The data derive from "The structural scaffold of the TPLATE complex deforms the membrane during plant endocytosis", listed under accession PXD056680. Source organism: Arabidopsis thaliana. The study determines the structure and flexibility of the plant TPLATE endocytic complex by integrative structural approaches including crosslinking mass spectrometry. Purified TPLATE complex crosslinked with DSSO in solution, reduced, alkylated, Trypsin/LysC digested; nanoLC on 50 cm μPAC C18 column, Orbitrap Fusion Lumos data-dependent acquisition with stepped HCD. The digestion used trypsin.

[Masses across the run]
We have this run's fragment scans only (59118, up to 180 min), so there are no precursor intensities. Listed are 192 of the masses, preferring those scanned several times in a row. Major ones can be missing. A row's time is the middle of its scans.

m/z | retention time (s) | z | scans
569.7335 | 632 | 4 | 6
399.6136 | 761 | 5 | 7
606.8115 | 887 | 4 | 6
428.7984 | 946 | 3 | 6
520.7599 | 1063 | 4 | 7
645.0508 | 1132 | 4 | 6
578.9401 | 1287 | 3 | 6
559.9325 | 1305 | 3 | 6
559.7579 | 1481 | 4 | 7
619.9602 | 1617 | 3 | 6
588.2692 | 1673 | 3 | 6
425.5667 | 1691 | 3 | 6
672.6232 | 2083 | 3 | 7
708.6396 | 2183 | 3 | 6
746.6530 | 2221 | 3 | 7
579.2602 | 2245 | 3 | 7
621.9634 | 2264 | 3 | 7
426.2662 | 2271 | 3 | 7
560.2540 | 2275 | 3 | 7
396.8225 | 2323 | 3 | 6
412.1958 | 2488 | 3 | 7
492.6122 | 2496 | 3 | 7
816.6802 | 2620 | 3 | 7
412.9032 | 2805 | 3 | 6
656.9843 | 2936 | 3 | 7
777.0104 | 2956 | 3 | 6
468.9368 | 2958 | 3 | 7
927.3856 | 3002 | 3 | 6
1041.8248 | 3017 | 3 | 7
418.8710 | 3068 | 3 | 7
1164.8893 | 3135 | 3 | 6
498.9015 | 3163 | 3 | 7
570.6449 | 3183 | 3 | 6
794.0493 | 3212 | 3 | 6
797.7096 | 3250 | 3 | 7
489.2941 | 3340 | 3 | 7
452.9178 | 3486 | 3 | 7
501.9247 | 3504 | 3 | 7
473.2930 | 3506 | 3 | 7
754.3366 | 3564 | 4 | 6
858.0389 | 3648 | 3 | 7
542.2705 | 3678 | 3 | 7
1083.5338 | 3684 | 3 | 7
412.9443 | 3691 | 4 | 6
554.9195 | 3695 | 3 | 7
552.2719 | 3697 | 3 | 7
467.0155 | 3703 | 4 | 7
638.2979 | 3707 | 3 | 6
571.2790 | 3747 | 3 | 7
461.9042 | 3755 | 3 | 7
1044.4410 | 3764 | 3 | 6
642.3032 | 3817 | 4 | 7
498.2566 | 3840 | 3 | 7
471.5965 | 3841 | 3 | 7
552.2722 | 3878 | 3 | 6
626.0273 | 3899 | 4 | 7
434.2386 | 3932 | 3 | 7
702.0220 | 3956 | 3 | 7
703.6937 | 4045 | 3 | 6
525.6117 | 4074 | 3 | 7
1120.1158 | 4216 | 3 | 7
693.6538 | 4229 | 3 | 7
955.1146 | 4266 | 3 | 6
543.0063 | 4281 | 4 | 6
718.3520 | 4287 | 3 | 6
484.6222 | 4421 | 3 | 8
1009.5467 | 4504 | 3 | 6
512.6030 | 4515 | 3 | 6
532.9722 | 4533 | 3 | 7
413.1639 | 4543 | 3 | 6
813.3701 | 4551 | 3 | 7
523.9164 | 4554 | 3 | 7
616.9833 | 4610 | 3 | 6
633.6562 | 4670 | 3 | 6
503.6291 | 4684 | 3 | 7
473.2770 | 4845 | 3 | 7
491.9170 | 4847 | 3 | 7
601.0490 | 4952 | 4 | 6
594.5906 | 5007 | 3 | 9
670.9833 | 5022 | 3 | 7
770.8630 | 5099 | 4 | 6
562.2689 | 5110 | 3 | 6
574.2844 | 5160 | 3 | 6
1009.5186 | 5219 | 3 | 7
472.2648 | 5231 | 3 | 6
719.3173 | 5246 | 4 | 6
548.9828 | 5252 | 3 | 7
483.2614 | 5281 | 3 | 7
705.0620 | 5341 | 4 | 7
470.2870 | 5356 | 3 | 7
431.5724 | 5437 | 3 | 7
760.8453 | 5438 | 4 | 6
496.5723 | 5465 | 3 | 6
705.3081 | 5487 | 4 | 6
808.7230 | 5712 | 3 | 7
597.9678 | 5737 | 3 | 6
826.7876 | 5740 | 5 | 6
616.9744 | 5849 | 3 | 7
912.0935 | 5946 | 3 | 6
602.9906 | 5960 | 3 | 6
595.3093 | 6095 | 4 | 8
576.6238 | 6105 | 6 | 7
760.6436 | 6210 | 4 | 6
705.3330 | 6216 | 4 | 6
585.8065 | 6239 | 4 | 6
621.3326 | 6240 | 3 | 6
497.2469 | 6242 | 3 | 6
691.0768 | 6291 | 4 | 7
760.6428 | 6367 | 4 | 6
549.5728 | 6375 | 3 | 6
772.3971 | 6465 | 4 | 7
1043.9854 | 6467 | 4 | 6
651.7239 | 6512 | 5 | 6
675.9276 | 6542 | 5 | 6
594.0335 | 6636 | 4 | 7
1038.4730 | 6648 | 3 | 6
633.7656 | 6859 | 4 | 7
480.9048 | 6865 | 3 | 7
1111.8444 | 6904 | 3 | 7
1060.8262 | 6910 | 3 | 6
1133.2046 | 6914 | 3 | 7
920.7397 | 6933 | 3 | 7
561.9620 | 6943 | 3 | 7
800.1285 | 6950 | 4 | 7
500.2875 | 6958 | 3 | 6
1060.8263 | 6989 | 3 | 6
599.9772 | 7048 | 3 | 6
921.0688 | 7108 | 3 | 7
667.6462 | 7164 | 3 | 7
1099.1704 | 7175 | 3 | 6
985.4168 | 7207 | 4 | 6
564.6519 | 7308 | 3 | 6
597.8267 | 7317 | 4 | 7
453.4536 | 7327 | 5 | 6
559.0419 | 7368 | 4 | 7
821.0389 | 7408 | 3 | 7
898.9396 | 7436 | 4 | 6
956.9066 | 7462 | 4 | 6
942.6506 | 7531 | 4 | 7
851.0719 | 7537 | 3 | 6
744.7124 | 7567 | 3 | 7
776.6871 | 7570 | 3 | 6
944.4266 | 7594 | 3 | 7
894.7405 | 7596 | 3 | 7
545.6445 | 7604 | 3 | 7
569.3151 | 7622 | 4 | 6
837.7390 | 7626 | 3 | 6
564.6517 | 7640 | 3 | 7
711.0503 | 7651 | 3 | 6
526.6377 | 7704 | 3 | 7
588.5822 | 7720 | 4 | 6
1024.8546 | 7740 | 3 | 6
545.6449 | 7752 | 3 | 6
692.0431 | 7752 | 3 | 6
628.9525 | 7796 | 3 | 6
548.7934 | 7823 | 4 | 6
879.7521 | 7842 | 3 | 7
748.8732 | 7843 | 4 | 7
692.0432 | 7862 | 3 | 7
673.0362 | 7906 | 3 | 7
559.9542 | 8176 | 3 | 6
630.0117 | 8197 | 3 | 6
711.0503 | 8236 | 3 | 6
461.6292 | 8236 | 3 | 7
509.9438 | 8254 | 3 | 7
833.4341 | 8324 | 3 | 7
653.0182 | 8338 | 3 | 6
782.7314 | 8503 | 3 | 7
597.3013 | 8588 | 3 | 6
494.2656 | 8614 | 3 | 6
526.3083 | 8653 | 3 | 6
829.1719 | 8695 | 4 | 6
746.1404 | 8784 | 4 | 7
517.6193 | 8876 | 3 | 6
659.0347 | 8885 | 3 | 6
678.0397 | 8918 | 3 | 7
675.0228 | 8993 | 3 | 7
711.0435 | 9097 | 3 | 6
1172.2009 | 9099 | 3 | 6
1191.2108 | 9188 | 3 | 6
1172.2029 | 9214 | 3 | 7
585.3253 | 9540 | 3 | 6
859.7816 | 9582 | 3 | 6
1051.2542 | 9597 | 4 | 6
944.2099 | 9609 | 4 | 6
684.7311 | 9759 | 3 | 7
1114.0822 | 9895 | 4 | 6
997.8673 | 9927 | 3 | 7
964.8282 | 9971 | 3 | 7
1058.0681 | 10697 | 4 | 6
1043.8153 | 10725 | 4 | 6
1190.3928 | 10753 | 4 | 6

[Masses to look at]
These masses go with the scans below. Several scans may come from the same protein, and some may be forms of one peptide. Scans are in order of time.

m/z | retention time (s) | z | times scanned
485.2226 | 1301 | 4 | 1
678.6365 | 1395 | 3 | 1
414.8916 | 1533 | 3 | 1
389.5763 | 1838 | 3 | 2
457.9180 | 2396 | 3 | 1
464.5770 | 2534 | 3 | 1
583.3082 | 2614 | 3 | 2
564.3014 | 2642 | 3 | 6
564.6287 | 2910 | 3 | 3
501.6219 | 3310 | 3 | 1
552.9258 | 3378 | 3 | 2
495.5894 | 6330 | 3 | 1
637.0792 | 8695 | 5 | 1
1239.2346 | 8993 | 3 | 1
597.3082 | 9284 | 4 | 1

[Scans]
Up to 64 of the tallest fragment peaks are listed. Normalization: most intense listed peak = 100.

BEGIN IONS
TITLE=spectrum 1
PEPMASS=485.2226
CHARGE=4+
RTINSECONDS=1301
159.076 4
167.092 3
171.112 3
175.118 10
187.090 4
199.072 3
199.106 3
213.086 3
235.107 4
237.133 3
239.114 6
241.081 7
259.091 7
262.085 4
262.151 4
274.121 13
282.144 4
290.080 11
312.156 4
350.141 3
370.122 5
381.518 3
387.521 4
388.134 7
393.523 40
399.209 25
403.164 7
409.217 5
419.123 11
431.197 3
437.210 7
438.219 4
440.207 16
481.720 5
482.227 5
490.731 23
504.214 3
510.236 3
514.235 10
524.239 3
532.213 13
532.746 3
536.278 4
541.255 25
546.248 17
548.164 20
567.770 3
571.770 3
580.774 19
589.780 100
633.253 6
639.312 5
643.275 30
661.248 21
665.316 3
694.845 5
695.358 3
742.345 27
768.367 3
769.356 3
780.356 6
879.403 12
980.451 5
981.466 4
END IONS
Possible peptides:
1) IC[+57.0215]EEEVPTTHVEDHSR [very high, 99%]
Ion assignments:
PT-CO internal	171.112
y1	175.118
PT internal	199.106
HV internal	237.133
TH internal	239.114
EE-H2O internal	241.081
EE internal	259.091
C[+57.0215]E-CO internal	262.085
y2	262.151
b2	274.121
C[+57.0215]E internal	290.080
EEE-H2O internal	370.122
EEE internal	388.134
y10+++	393.523
y3	399.209
b3	403.164
C[+57.0215]EE internal	419.123
y7-H2O++	431.197
PTTH internal	437.210
y7++	440.207
y8-H2O++	481.720
y8++	490.731
y4	514.235
y9-NH3++	532.746
PTTHV internal	536.278
y9++	541.255
C[+57.0215]EEE internal	548.164
y10-H2O++	580.774
y10++	589.780
a5	633.253
y11++	639.312
y5	643.275
b5	661.248
y6	742.345
y7	879.403
y8	980.451

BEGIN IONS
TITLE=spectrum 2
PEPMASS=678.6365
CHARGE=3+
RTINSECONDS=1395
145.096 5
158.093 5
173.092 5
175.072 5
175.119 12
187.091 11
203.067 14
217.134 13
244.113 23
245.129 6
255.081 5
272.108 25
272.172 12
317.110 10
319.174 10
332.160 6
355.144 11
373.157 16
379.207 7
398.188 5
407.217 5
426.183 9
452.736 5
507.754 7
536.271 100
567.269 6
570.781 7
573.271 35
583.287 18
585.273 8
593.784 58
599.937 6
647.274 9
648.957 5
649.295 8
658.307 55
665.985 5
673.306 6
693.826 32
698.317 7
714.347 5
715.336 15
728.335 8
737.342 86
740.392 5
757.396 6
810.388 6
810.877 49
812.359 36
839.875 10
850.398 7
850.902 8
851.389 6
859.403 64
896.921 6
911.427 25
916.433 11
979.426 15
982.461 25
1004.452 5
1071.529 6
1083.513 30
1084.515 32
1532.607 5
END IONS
Possible peptides:
1) SDNPFSAEN[+0.9840]GGAEAGNSRPR [very high, 99%]
Ion assignments:
y1-NH3	158.093
a2	175.072
y1	175.119
b2	203.067
PF-CO internal	217.134
PF internal	245.129
y2	272.172
b3	317.110
PFS internal	332.160
y7++	379.207
y10++	507.754
y11++	536.271
y17+++	573.271
y12-NH3++	585.273
y12++	593.784
PFSAEN[+0.9840] internal	647.274
y13-H2O++	649.295
y13++	658.307
y14++	693.826
y15-H2O++	728.335
y15++	737.342
y7-NH3	740.392
y16++	810.877
y17-H2O++	850.398
y17-H2O++ M+1	850.902
y17++	859.403
y18++	916.433
y11	1071.529

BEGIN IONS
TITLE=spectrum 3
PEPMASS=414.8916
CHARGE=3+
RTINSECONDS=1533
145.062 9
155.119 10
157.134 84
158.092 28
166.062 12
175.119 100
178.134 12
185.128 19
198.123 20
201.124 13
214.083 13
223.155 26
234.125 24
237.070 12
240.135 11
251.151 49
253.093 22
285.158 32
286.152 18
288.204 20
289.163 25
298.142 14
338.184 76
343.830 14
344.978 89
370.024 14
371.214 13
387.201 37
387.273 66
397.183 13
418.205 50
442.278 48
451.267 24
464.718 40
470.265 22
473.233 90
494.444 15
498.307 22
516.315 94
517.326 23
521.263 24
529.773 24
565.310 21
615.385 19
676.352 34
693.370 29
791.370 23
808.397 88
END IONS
Possible peptides:
1) ALLHDQNIYR [very high, 99%]
Ion assignments:
a2	157.134
y1-NH3	158.092
y1	175.119
b2	185.128
LH-CO internal	223.155
LH internal	251.151
HD internal	253.093
y2	338.184
y3	451.267
y7-NH3++	464.718
y7++	473.233
y8-NH3++	521.263
y8++	529.773
y4	565.310
y5	693.370
y6-NH3	791.370
y6	808.397

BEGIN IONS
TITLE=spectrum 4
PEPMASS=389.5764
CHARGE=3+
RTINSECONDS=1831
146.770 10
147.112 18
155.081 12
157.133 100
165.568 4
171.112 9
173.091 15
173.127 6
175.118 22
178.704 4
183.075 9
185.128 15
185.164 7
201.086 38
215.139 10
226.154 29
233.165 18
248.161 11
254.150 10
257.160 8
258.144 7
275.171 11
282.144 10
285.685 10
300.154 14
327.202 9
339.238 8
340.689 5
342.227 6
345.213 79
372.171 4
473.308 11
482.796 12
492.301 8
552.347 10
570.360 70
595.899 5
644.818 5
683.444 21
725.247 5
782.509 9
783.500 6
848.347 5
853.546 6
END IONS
Possible peptides:
1) AIEAVLPKPTK [very high, 99%]
Ion assignments:
y1	147.112
a2	157.133
AV internal	171.112
EA-CO internal	173.091
EA-H2O internal	183.075
b2	185.128
EA internal	201.086
PK internal	226.154
y2	248.161
EAV-H2O internal	282.144
y5++	285.685
EAV internal	300.154
y3-H2O	327.202
LPK internal	339.238
y6++	342.227
y3	345.213
y4	473.308
y9-H2O++	482.796
y5-H2O	552.347
y5	570.360
y6	683.444
y7	782.509
y8	853.546

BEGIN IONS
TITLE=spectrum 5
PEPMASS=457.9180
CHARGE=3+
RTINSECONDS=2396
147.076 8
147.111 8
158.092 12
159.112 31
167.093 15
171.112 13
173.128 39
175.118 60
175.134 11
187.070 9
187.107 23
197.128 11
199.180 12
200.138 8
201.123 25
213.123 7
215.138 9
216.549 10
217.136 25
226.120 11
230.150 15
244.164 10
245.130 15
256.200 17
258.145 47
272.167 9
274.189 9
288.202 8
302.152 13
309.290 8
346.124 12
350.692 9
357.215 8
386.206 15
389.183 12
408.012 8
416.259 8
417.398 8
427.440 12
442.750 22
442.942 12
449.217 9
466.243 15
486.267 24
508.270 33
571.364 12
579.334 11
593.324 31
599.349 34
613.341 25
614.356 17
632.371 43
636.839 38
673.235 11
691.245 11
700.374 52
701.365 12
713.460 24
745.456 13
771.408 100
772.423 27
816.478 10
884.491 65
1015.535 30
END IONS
Possible peptides:
1) VSGLMLASHTSIR [very high, 99%]
Ion assignments:
y1-NH3	158.092
a2	159.112
GL internal	171.112
SI-CO internal	173.128
y1	175.118
b2	187.107
SI internal	201.123
LM-CO internal	217.136
b3-H2O	226.120
LM internal	245.130
SGL internal	258.145
y2	288.202
GLM internal	302.152
y6++	350.692
b4	357.215
y7++	386.206
SGLM internal	389.183
y8++	442.750
y9++	508.270
y11++	593.324
y5	613.341
y12++	636.839
y6	700.374
y7	771.408
y8	884.491
y9	1015.535

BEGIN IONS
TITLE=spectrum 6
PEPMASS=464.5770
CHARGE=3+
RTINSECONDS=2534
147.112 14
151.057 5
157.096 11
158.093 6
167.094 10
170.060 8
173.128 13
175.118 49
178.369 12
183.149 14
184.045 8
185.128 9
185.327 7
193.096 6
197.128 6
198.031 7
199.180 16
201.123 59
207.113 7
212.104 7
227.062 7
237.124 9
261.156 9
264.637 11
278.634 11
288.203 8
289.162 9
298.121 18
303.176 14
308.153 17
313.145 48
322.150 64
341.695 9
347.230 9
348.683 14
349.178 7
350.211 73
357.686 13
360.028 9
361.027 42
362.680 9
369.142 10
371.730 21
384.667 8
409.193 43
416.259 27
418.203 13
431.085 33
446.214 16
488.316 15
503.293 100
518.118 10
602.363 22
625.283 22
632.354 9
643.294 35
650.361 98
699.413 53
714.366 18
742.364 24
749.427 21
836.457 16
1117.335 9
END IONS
Possible peptides:
1) DRHFSVFSIQR [very high, 99%]
Ion assignments:
y1-NH3	158.093
SI-CO internal	173.128
y1	175.118
SI internal	201.123
b4++	278.634
y2	303.176
b5-H2O++	313.145
b5++	322.150
b6-H2O++	362.680
b3	409.193
y3	416.259
y4	503.293
b5-H2O	625.283
y5-H2O	632.354
b5	643.294
y5	650.361
a6	714.366
b6	742.364
y6	749.427
y7	836.457

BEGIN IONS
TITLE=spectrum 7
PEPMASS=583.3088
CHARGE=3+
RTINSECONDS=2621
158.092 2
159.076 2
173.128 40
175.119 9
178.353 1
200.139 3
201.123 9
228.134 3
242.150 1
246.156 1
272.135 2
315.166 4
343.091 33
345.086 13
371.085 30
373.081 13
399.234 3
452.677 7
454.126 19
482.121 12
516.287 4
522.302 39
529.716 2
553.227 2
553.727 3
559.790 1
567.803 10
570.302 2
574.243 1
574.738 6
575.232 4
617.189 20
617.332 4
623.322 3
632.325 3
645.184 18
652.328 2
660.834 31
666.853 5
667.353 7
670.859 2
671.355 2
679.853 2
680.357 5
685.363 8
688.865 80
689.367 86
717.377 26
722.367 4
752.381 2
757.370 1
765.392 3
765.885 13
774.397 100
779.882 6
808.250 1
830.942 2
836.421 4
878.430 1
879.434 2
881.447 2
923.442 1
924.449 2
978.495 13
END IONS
Possible peptides:
1) SLNIE[+57.0215]RPTYTNLNR [moderate, 75%]
2) none of these [very low, 25%]
Ion assignments:
y1-NH3	158.092
a2	173.128
y1	175.119
b2	201.123
y2-NH3	272.135
b3	315.166
y4	516.287
y9++	567.803
NIE[+57.0215]R internal	570.302
y5	617.332
y10-NH3++	652.328
y10++	660.834
y11++	717.377
y12-H2O++	765.392
y12-NH3++	765.885
y12++	774.397
y13++	830.942
y7	881.447
y8	978.495

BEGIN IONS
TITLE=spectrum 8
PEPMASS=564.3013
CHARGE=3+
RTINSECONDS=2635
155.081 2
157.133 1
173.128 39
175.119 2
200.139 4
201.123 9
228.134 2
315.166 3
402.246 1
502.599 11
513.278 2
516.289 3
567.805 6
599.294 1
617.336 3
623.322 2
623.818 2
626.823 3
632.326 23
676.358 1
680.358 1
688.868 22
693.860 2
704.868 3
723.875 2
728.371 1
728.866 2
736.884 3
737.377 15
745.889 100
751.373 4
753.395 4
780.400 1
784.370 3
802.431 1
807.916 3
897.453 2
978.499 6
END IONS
Possible peptides:
1) SLNIERPTYTNLNR [very high, 99%]
Ion assignments:
a2	173.128
y1	175.119
LN-CO internal	200.139
b2	201.123
LN internal	228.134
b3	315.166
y3	402.246
NIER internal	513.278
y4	516.289
y9++	567.805
y5	617.336
y10-H2O++	623.322
y10-NH3++	623.818
y10++	632.326
y11-NH3++	680.358
y11++	688.868
y12-H2O++	736.884
y12-NH3++	737.377
y12++	745.889
y6	780.400
y13++	802.431
y8	978.499

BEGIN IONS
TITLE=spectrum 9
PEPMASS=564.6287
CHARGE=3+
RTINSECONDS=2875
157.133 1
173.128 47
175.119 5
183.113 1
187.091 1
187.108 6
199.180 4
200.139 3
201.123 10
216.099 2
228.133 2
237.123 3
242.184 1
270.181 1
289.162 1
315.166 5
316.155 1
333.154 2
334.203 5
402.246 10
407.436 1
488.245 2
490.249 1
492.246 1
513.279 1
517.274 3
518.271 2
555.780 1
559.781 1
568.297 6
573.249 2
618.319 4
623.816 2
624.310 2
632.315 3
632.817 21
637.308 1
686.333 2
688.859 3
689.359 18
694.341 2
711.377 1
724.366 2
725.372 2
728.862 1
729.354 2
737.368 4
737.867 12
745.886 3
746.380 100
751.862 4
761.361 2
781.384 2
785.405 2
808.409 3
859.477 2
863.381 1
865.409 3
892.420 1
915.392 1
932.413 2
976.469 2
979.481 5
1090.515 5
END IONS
Compared with scan 8, this peptide measures about 0.98 Da heavier. Shared peaks include scan 8's b2, b3, y1 and y3. Moved by the same mass, divided by the ion's charge: scan 8's y4 to 517.274, y5 to 618.319, y6 to 781.384, y8 to 979.481, y9++ to 568.297.
Possible peptides:
1) SLNIERPTYTN[+0.9840]LNR [very high, 98%]
Ion assignments:
a2	173.128
y1	175.119
b2-H2O	183.113
LN-CO internal	200.139
b2	201.123
LN internal	228.133
y2	289.162
b3	315.166
y3	402.246
y8++	490.249
NIER internal	513.279
y4	517.274
RPTY internal	518.271
y9-NH3++	559.781
y9++	568.297
y5	618.319
y10-H2O++	623.816
y10++	632.817
b11-NH3++	637.308
y11++	689.359
y12-H2O++	737.368
y12-NH3++	737.867
y12++	746.380
y6	781.384
y7-NH3	865.409
y8	979.481

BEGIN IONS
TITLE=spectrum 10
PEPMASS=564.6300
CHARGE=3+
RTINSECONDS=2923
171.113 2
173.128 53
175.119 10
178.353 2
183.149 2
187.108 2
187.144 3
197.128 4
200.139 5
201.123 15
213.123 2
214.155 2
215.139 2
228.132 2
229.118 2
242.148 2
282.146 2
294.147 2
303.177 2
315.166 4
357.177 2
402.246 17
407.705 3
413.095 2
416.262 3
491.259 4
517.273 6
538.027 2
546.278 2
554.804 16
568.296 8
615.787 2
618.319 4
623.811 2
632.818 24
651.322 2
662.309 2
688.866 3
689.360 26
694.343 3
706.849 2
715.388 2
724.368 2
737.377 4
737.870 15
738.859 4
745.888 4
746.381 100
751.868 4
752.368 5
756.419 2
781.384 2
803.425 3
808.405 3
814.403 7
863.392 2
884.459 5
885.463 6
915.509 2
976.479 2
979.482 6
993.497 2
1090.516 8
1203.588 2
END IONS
Same precursor as scan 9. Shared peaks include scan 9's y4, y5, y6, y8, y9++, y10++, y11++ and y12++.
Possible peptides:
1) SLNIERPTYTN[+0.9840]LNR [high, 95%]
Ion assignments:
a2	173.128
y1	175.119
LN-CO internal	200.139
b2	201.123
LN internal	228.132
N[+0.9840]L internal	229.118
b3	315.166
NIE internal	357.177
y3	402.246
y4	517.273
y9++	568.296
y5	618.319
y10-H2O++	623.811
y10++	632.818
y11++	689.360
y12-H2O++	737.377
y12-NH3++	737.870
y12++	746.381
y6	781.384
y8	979.482

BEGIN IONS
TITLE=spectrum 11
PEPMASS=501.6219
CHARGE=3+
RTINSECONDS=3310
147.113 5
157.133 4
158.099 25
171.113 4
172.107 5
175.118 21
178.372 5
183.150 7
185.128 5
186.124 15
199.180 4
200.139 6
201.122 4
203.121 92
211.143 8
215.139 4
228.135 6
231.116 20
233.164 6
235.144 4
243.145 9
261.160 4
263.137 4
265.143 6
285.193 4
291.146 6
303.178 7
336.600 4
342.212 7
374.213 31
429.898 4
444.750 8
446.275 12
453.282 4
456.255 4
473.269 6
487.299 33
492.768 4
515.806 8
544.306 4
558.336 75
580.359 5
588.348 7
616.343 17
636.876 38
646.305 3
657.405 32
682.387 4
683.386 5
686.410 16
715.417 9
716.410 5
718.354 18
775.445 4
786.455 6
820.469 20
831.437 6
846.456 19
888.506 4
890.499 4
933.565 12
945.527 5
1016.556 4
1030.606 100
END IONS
Possible peptides:
1) MVGGKPLYVALAQR [very high, 99%]
Ion assignments:
AL-CO internal	157.133
VA internal	171.113
y1	175.118
PL-CO internal	183.150
AL internal	185.128
GK internal	186.124
a2	203.121
PL internal	211.143
b2	231.116
YV-CO internal	235.144
GGK internal	243.145
YV internal	263.137
y2	303.178
VGGK internal	342.212
y3	374.213
b9++	473.269
y4	487.299
y9++	515.806
y5	558.336
y12++	636.876
y6	657.405
b7	683.386
y13++	686.410
y7	820.469
b8	846.456
b9	945.527
b10	1016.556
y9	1030.606

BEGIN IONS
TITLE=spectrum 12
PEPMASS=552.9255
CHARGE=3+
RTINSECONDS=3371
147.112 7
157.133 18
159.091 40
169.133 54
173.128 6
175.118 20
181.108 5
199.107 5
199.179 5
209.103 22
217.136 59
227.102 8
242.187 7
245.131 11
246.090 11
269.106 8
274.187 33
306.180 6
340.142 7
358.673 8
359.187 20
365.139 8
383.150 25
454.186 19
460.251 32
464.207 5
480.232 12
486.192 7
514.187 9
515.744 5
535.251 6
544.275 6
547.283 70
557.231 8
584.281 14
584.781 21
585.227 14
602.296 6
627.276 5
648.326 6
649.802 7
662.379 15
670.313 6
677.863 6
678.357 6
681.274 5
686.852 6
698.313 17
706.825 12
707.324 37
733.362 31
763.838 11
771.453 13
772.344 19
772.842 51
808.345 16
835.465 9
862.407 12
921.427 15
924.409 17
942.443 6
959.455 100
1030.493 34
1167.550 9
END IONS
Possible peptides:
1) IMNMHAPEWSGEVR [very high, 99%]
Ion assignments:
immonium W	159.091
y1	175.118
HA-CO internal	181.108
PE-CO internal	199.107
HA internal	209.103
a2	217.136
PE internal	227.102
b2	245.131
MN internal	246.090
MH internal	269.106
y2	274.187
MHA internal	340.142
y6-NH3++	358.673
NMH internal	383.150
b8-NH3++	454.186
y4	460.251
y8++	480.232
MNMH internal	514.187
y9++	515.744
y5	547.283
PEWSG internal	557.231
y10++	584.281
b5	627.276
y11++	649.802
a6	670.313
b6-NH3	681.274
b6	698.313
y12++	706.825
y6	733.362
y13-NH3++	763.838
y13++	772.344
y7	862.407
b8	924.409
y8-NH3	942.443
y8	959.455
y9	1030.493
y10	1167.550

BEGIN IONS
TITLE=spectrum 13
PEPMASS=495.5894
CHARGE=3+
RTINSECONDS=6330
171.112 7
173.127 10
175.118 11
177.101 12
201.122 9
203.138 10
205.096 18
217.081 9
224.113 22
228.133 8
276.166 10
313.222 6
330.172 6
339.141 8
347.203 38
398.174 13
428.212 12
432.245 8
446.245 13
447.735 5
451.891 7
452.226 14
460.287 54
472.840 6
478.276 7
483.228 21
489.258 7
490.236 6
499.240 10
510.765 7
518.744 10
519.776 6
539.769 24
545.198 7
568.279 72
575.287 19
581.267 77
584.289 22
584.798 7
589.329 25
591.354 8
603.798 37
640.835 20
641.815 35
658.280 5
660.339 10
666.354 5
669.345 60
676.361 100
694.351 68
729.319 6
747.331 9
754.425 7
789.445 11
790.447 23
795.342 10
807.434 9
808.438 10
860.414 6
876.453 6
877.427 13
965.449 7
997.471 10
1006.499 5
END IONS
Possible peptides:
1) FGLGLHLYHEDAL [very high, 99%]
Ion assignments:
a2	177.101
y2	203.138
b2	205.096
GLG internal	228.133
y8-H2O++	490.236
y8++	499.240
b9++	519.776
YHED internal	545.198
b10-H2O++	575.287
y10++	584.289
y11++	640.835
b11++	641.815
y12-H2O++	660.339
y12++	669.345
y6-H2O	729.319
y6	747.331
y7	860.414
y8	997.471

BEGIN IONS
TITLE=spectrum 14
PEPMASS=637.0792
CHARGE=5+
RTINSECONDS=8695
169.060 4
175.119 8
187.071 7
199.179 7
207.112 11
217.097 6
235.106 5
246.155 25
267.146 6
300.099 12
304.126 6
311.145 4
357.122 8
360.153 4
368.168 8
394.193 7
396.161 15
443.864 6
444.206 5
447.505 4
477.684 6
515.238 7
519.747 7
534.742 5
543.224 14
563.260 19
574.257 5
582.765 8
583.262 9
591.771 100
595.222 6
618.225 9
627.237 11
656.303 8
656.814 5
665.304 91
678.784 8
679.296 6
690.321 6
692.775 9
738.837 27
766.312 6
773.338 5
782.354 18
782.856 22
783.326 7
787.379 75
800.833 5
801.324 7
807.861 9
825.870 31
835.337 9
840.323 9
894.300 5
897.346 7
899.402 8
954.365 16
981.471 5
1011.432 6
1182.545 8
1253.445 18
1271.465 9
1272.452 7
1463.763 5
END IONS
Possible peptides:
1) EGMGGGGGGHDPFDIFSSFFGSGGHPFGSHSR [high, 90%]
Ion assignments:
b2-H2O	169.060
y1	175.119
b2	187.071
y4-NH3++	235.106
b3-H2O	300.099
b4-H2O	357.122
DPF internal	360.153
y7++	394.193
y10++	519.747
y11++	563.260
y12-H2O++	582.765
y12-NH3++	583.262
y12++	591.771
b14-H2O++	627.237
y13-H2O++	656.303
y13++	665.304
y6	690.321
b15++	692.775
y14++	738.837
b16++	766.312
y15++	782.354
y15++ M+1	782.856
y7	787.379
y16++	825.870
y17++	899.402
y12	1182.545
b14-H2O	1253.445
b14	1271.465

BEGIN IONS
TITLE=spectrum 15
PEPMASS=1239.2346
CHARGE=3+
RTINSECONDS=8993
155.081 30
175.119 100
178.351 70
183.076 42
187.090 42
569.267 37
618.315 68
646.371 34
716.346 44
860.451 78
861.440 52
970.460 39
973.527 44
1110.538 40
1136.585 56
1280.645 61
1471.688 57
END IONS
Possible peptides:
1) EADGSDSLEGFVLC[+57.0215]HSIAGGTGSGMGSYLLETLNDR [low, 60%]
2) none of these [low, 40%]
Ion assignments:
y1	175.119
b2-H2O	183.076
y5	618.315
y7	860.451
y8	973.527
y9	1136.585
y11	1280.645

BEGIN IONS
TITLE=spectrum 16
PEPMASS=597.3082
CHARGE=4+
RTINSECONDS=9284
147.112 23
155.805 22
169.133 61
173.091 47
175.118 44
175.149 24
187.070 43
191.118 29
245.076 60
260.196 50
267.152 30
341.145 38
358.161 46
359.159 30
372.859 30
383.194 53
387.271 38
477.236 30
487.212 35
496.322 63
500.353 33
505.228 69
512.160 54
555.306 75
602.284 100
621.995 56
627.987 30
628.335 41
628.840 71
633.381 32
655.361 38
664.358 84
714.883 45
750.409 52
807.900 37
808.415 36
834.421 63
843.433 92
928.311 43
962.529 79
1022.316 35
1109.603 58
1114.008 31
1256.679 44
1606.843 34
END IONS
Possible peptides:
1) EDLFPVADATAFFTDLHHVLK [very high, 99%]
Ion assignments:
y1	147.112
AT internal	173.091
AD internal	187.070
b2	245.076
y2	260.196
b3	358.161
PVAD internal	383.194
a4	477.236
b4-H2O	487.212
y4	496.322
b4	505.228
y9++	555.306
b5	602.284
y10++	628.840
y5	633.381
y11-H2O++	655.361
y11++	664.358
y12++	714.883
y13++	750.409
y15-H2O++	834.421
y15++	843.433
y8	962.529
y9	1109.603
y10	1256.679

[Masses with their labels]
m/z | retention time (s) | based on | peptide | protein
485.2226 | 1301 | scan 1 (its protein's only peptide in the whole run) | IC[+57.0215]EEEVPTTHVEDHSR | IREH1 (rests on one peptide)
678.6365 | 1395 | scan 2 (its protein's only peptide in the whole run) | SDNPFSAEN[+0.9840]GGAEAGNSRPR | BZIP18 (rests on one peptide)
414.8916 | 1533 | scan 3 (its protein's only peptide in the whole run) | ALLHDQNIYR | SNL5 (rests on one peptide)
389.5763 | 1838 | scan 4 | AIEAVLPKPTK | ATJ2
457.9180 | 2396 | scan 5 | VSGLMLASHTSIR | TUBG2 (or a close relative)
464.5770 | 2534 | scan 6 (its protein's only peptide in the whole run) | DRHFSVFSIQR | ELP2 (rests on one peptide)
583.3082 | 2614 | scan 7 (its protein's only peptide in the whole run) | SLNIE[+57.0215]RPTYTNLNR (uncertain) | TUBA6, if the peptide is right (rests on one peptide)
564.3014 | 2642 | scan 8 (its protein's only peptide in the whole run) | SLNIERPTYTNLNR | TUBA6 (rests on one peptide)
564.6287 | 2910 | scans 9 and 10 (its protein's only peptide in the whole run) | SLNIERPTYTN[+0.9840]LNR | TUBA6 (rests on one peptide)
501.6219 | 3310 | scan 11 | MVGGKPLYVALAQR | PAB4
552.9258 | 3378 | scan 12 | IMNMHAPEWSGEVR | RAD52-1
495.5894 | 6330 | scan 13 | FGLGLHLYHEDAL | RAD52-1
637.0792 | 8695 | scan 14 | EGMGGGGGGHDPFDIFSSFFGSGGHPFGSHSR | ATJ2
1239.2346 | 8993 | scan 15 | EADGSDSLEGFVLC[+57.0215]HSIAGGTGSGMGSYLLETLNDR (uncertain) | TUBG2 (or a close relative), if the peptide is right
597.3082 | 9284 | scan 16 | EDLFPVADATAFFTDLHHVLK | AMPD

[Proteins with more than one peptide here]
- Scans 4 and 14: 2 peptides of Chaperone protein dnaJ 2 (ATJ2, P42825). These scans cover residues 81-112 and 354-364 of its 419 residues.
- Scans 12 and 13: 2 peptides of DNA repair RAD52-like protein 1, mitochondrial (RAD52-1, Q9FVV7). These scans cover residues 91-104 and 164-176 of its 176 residues.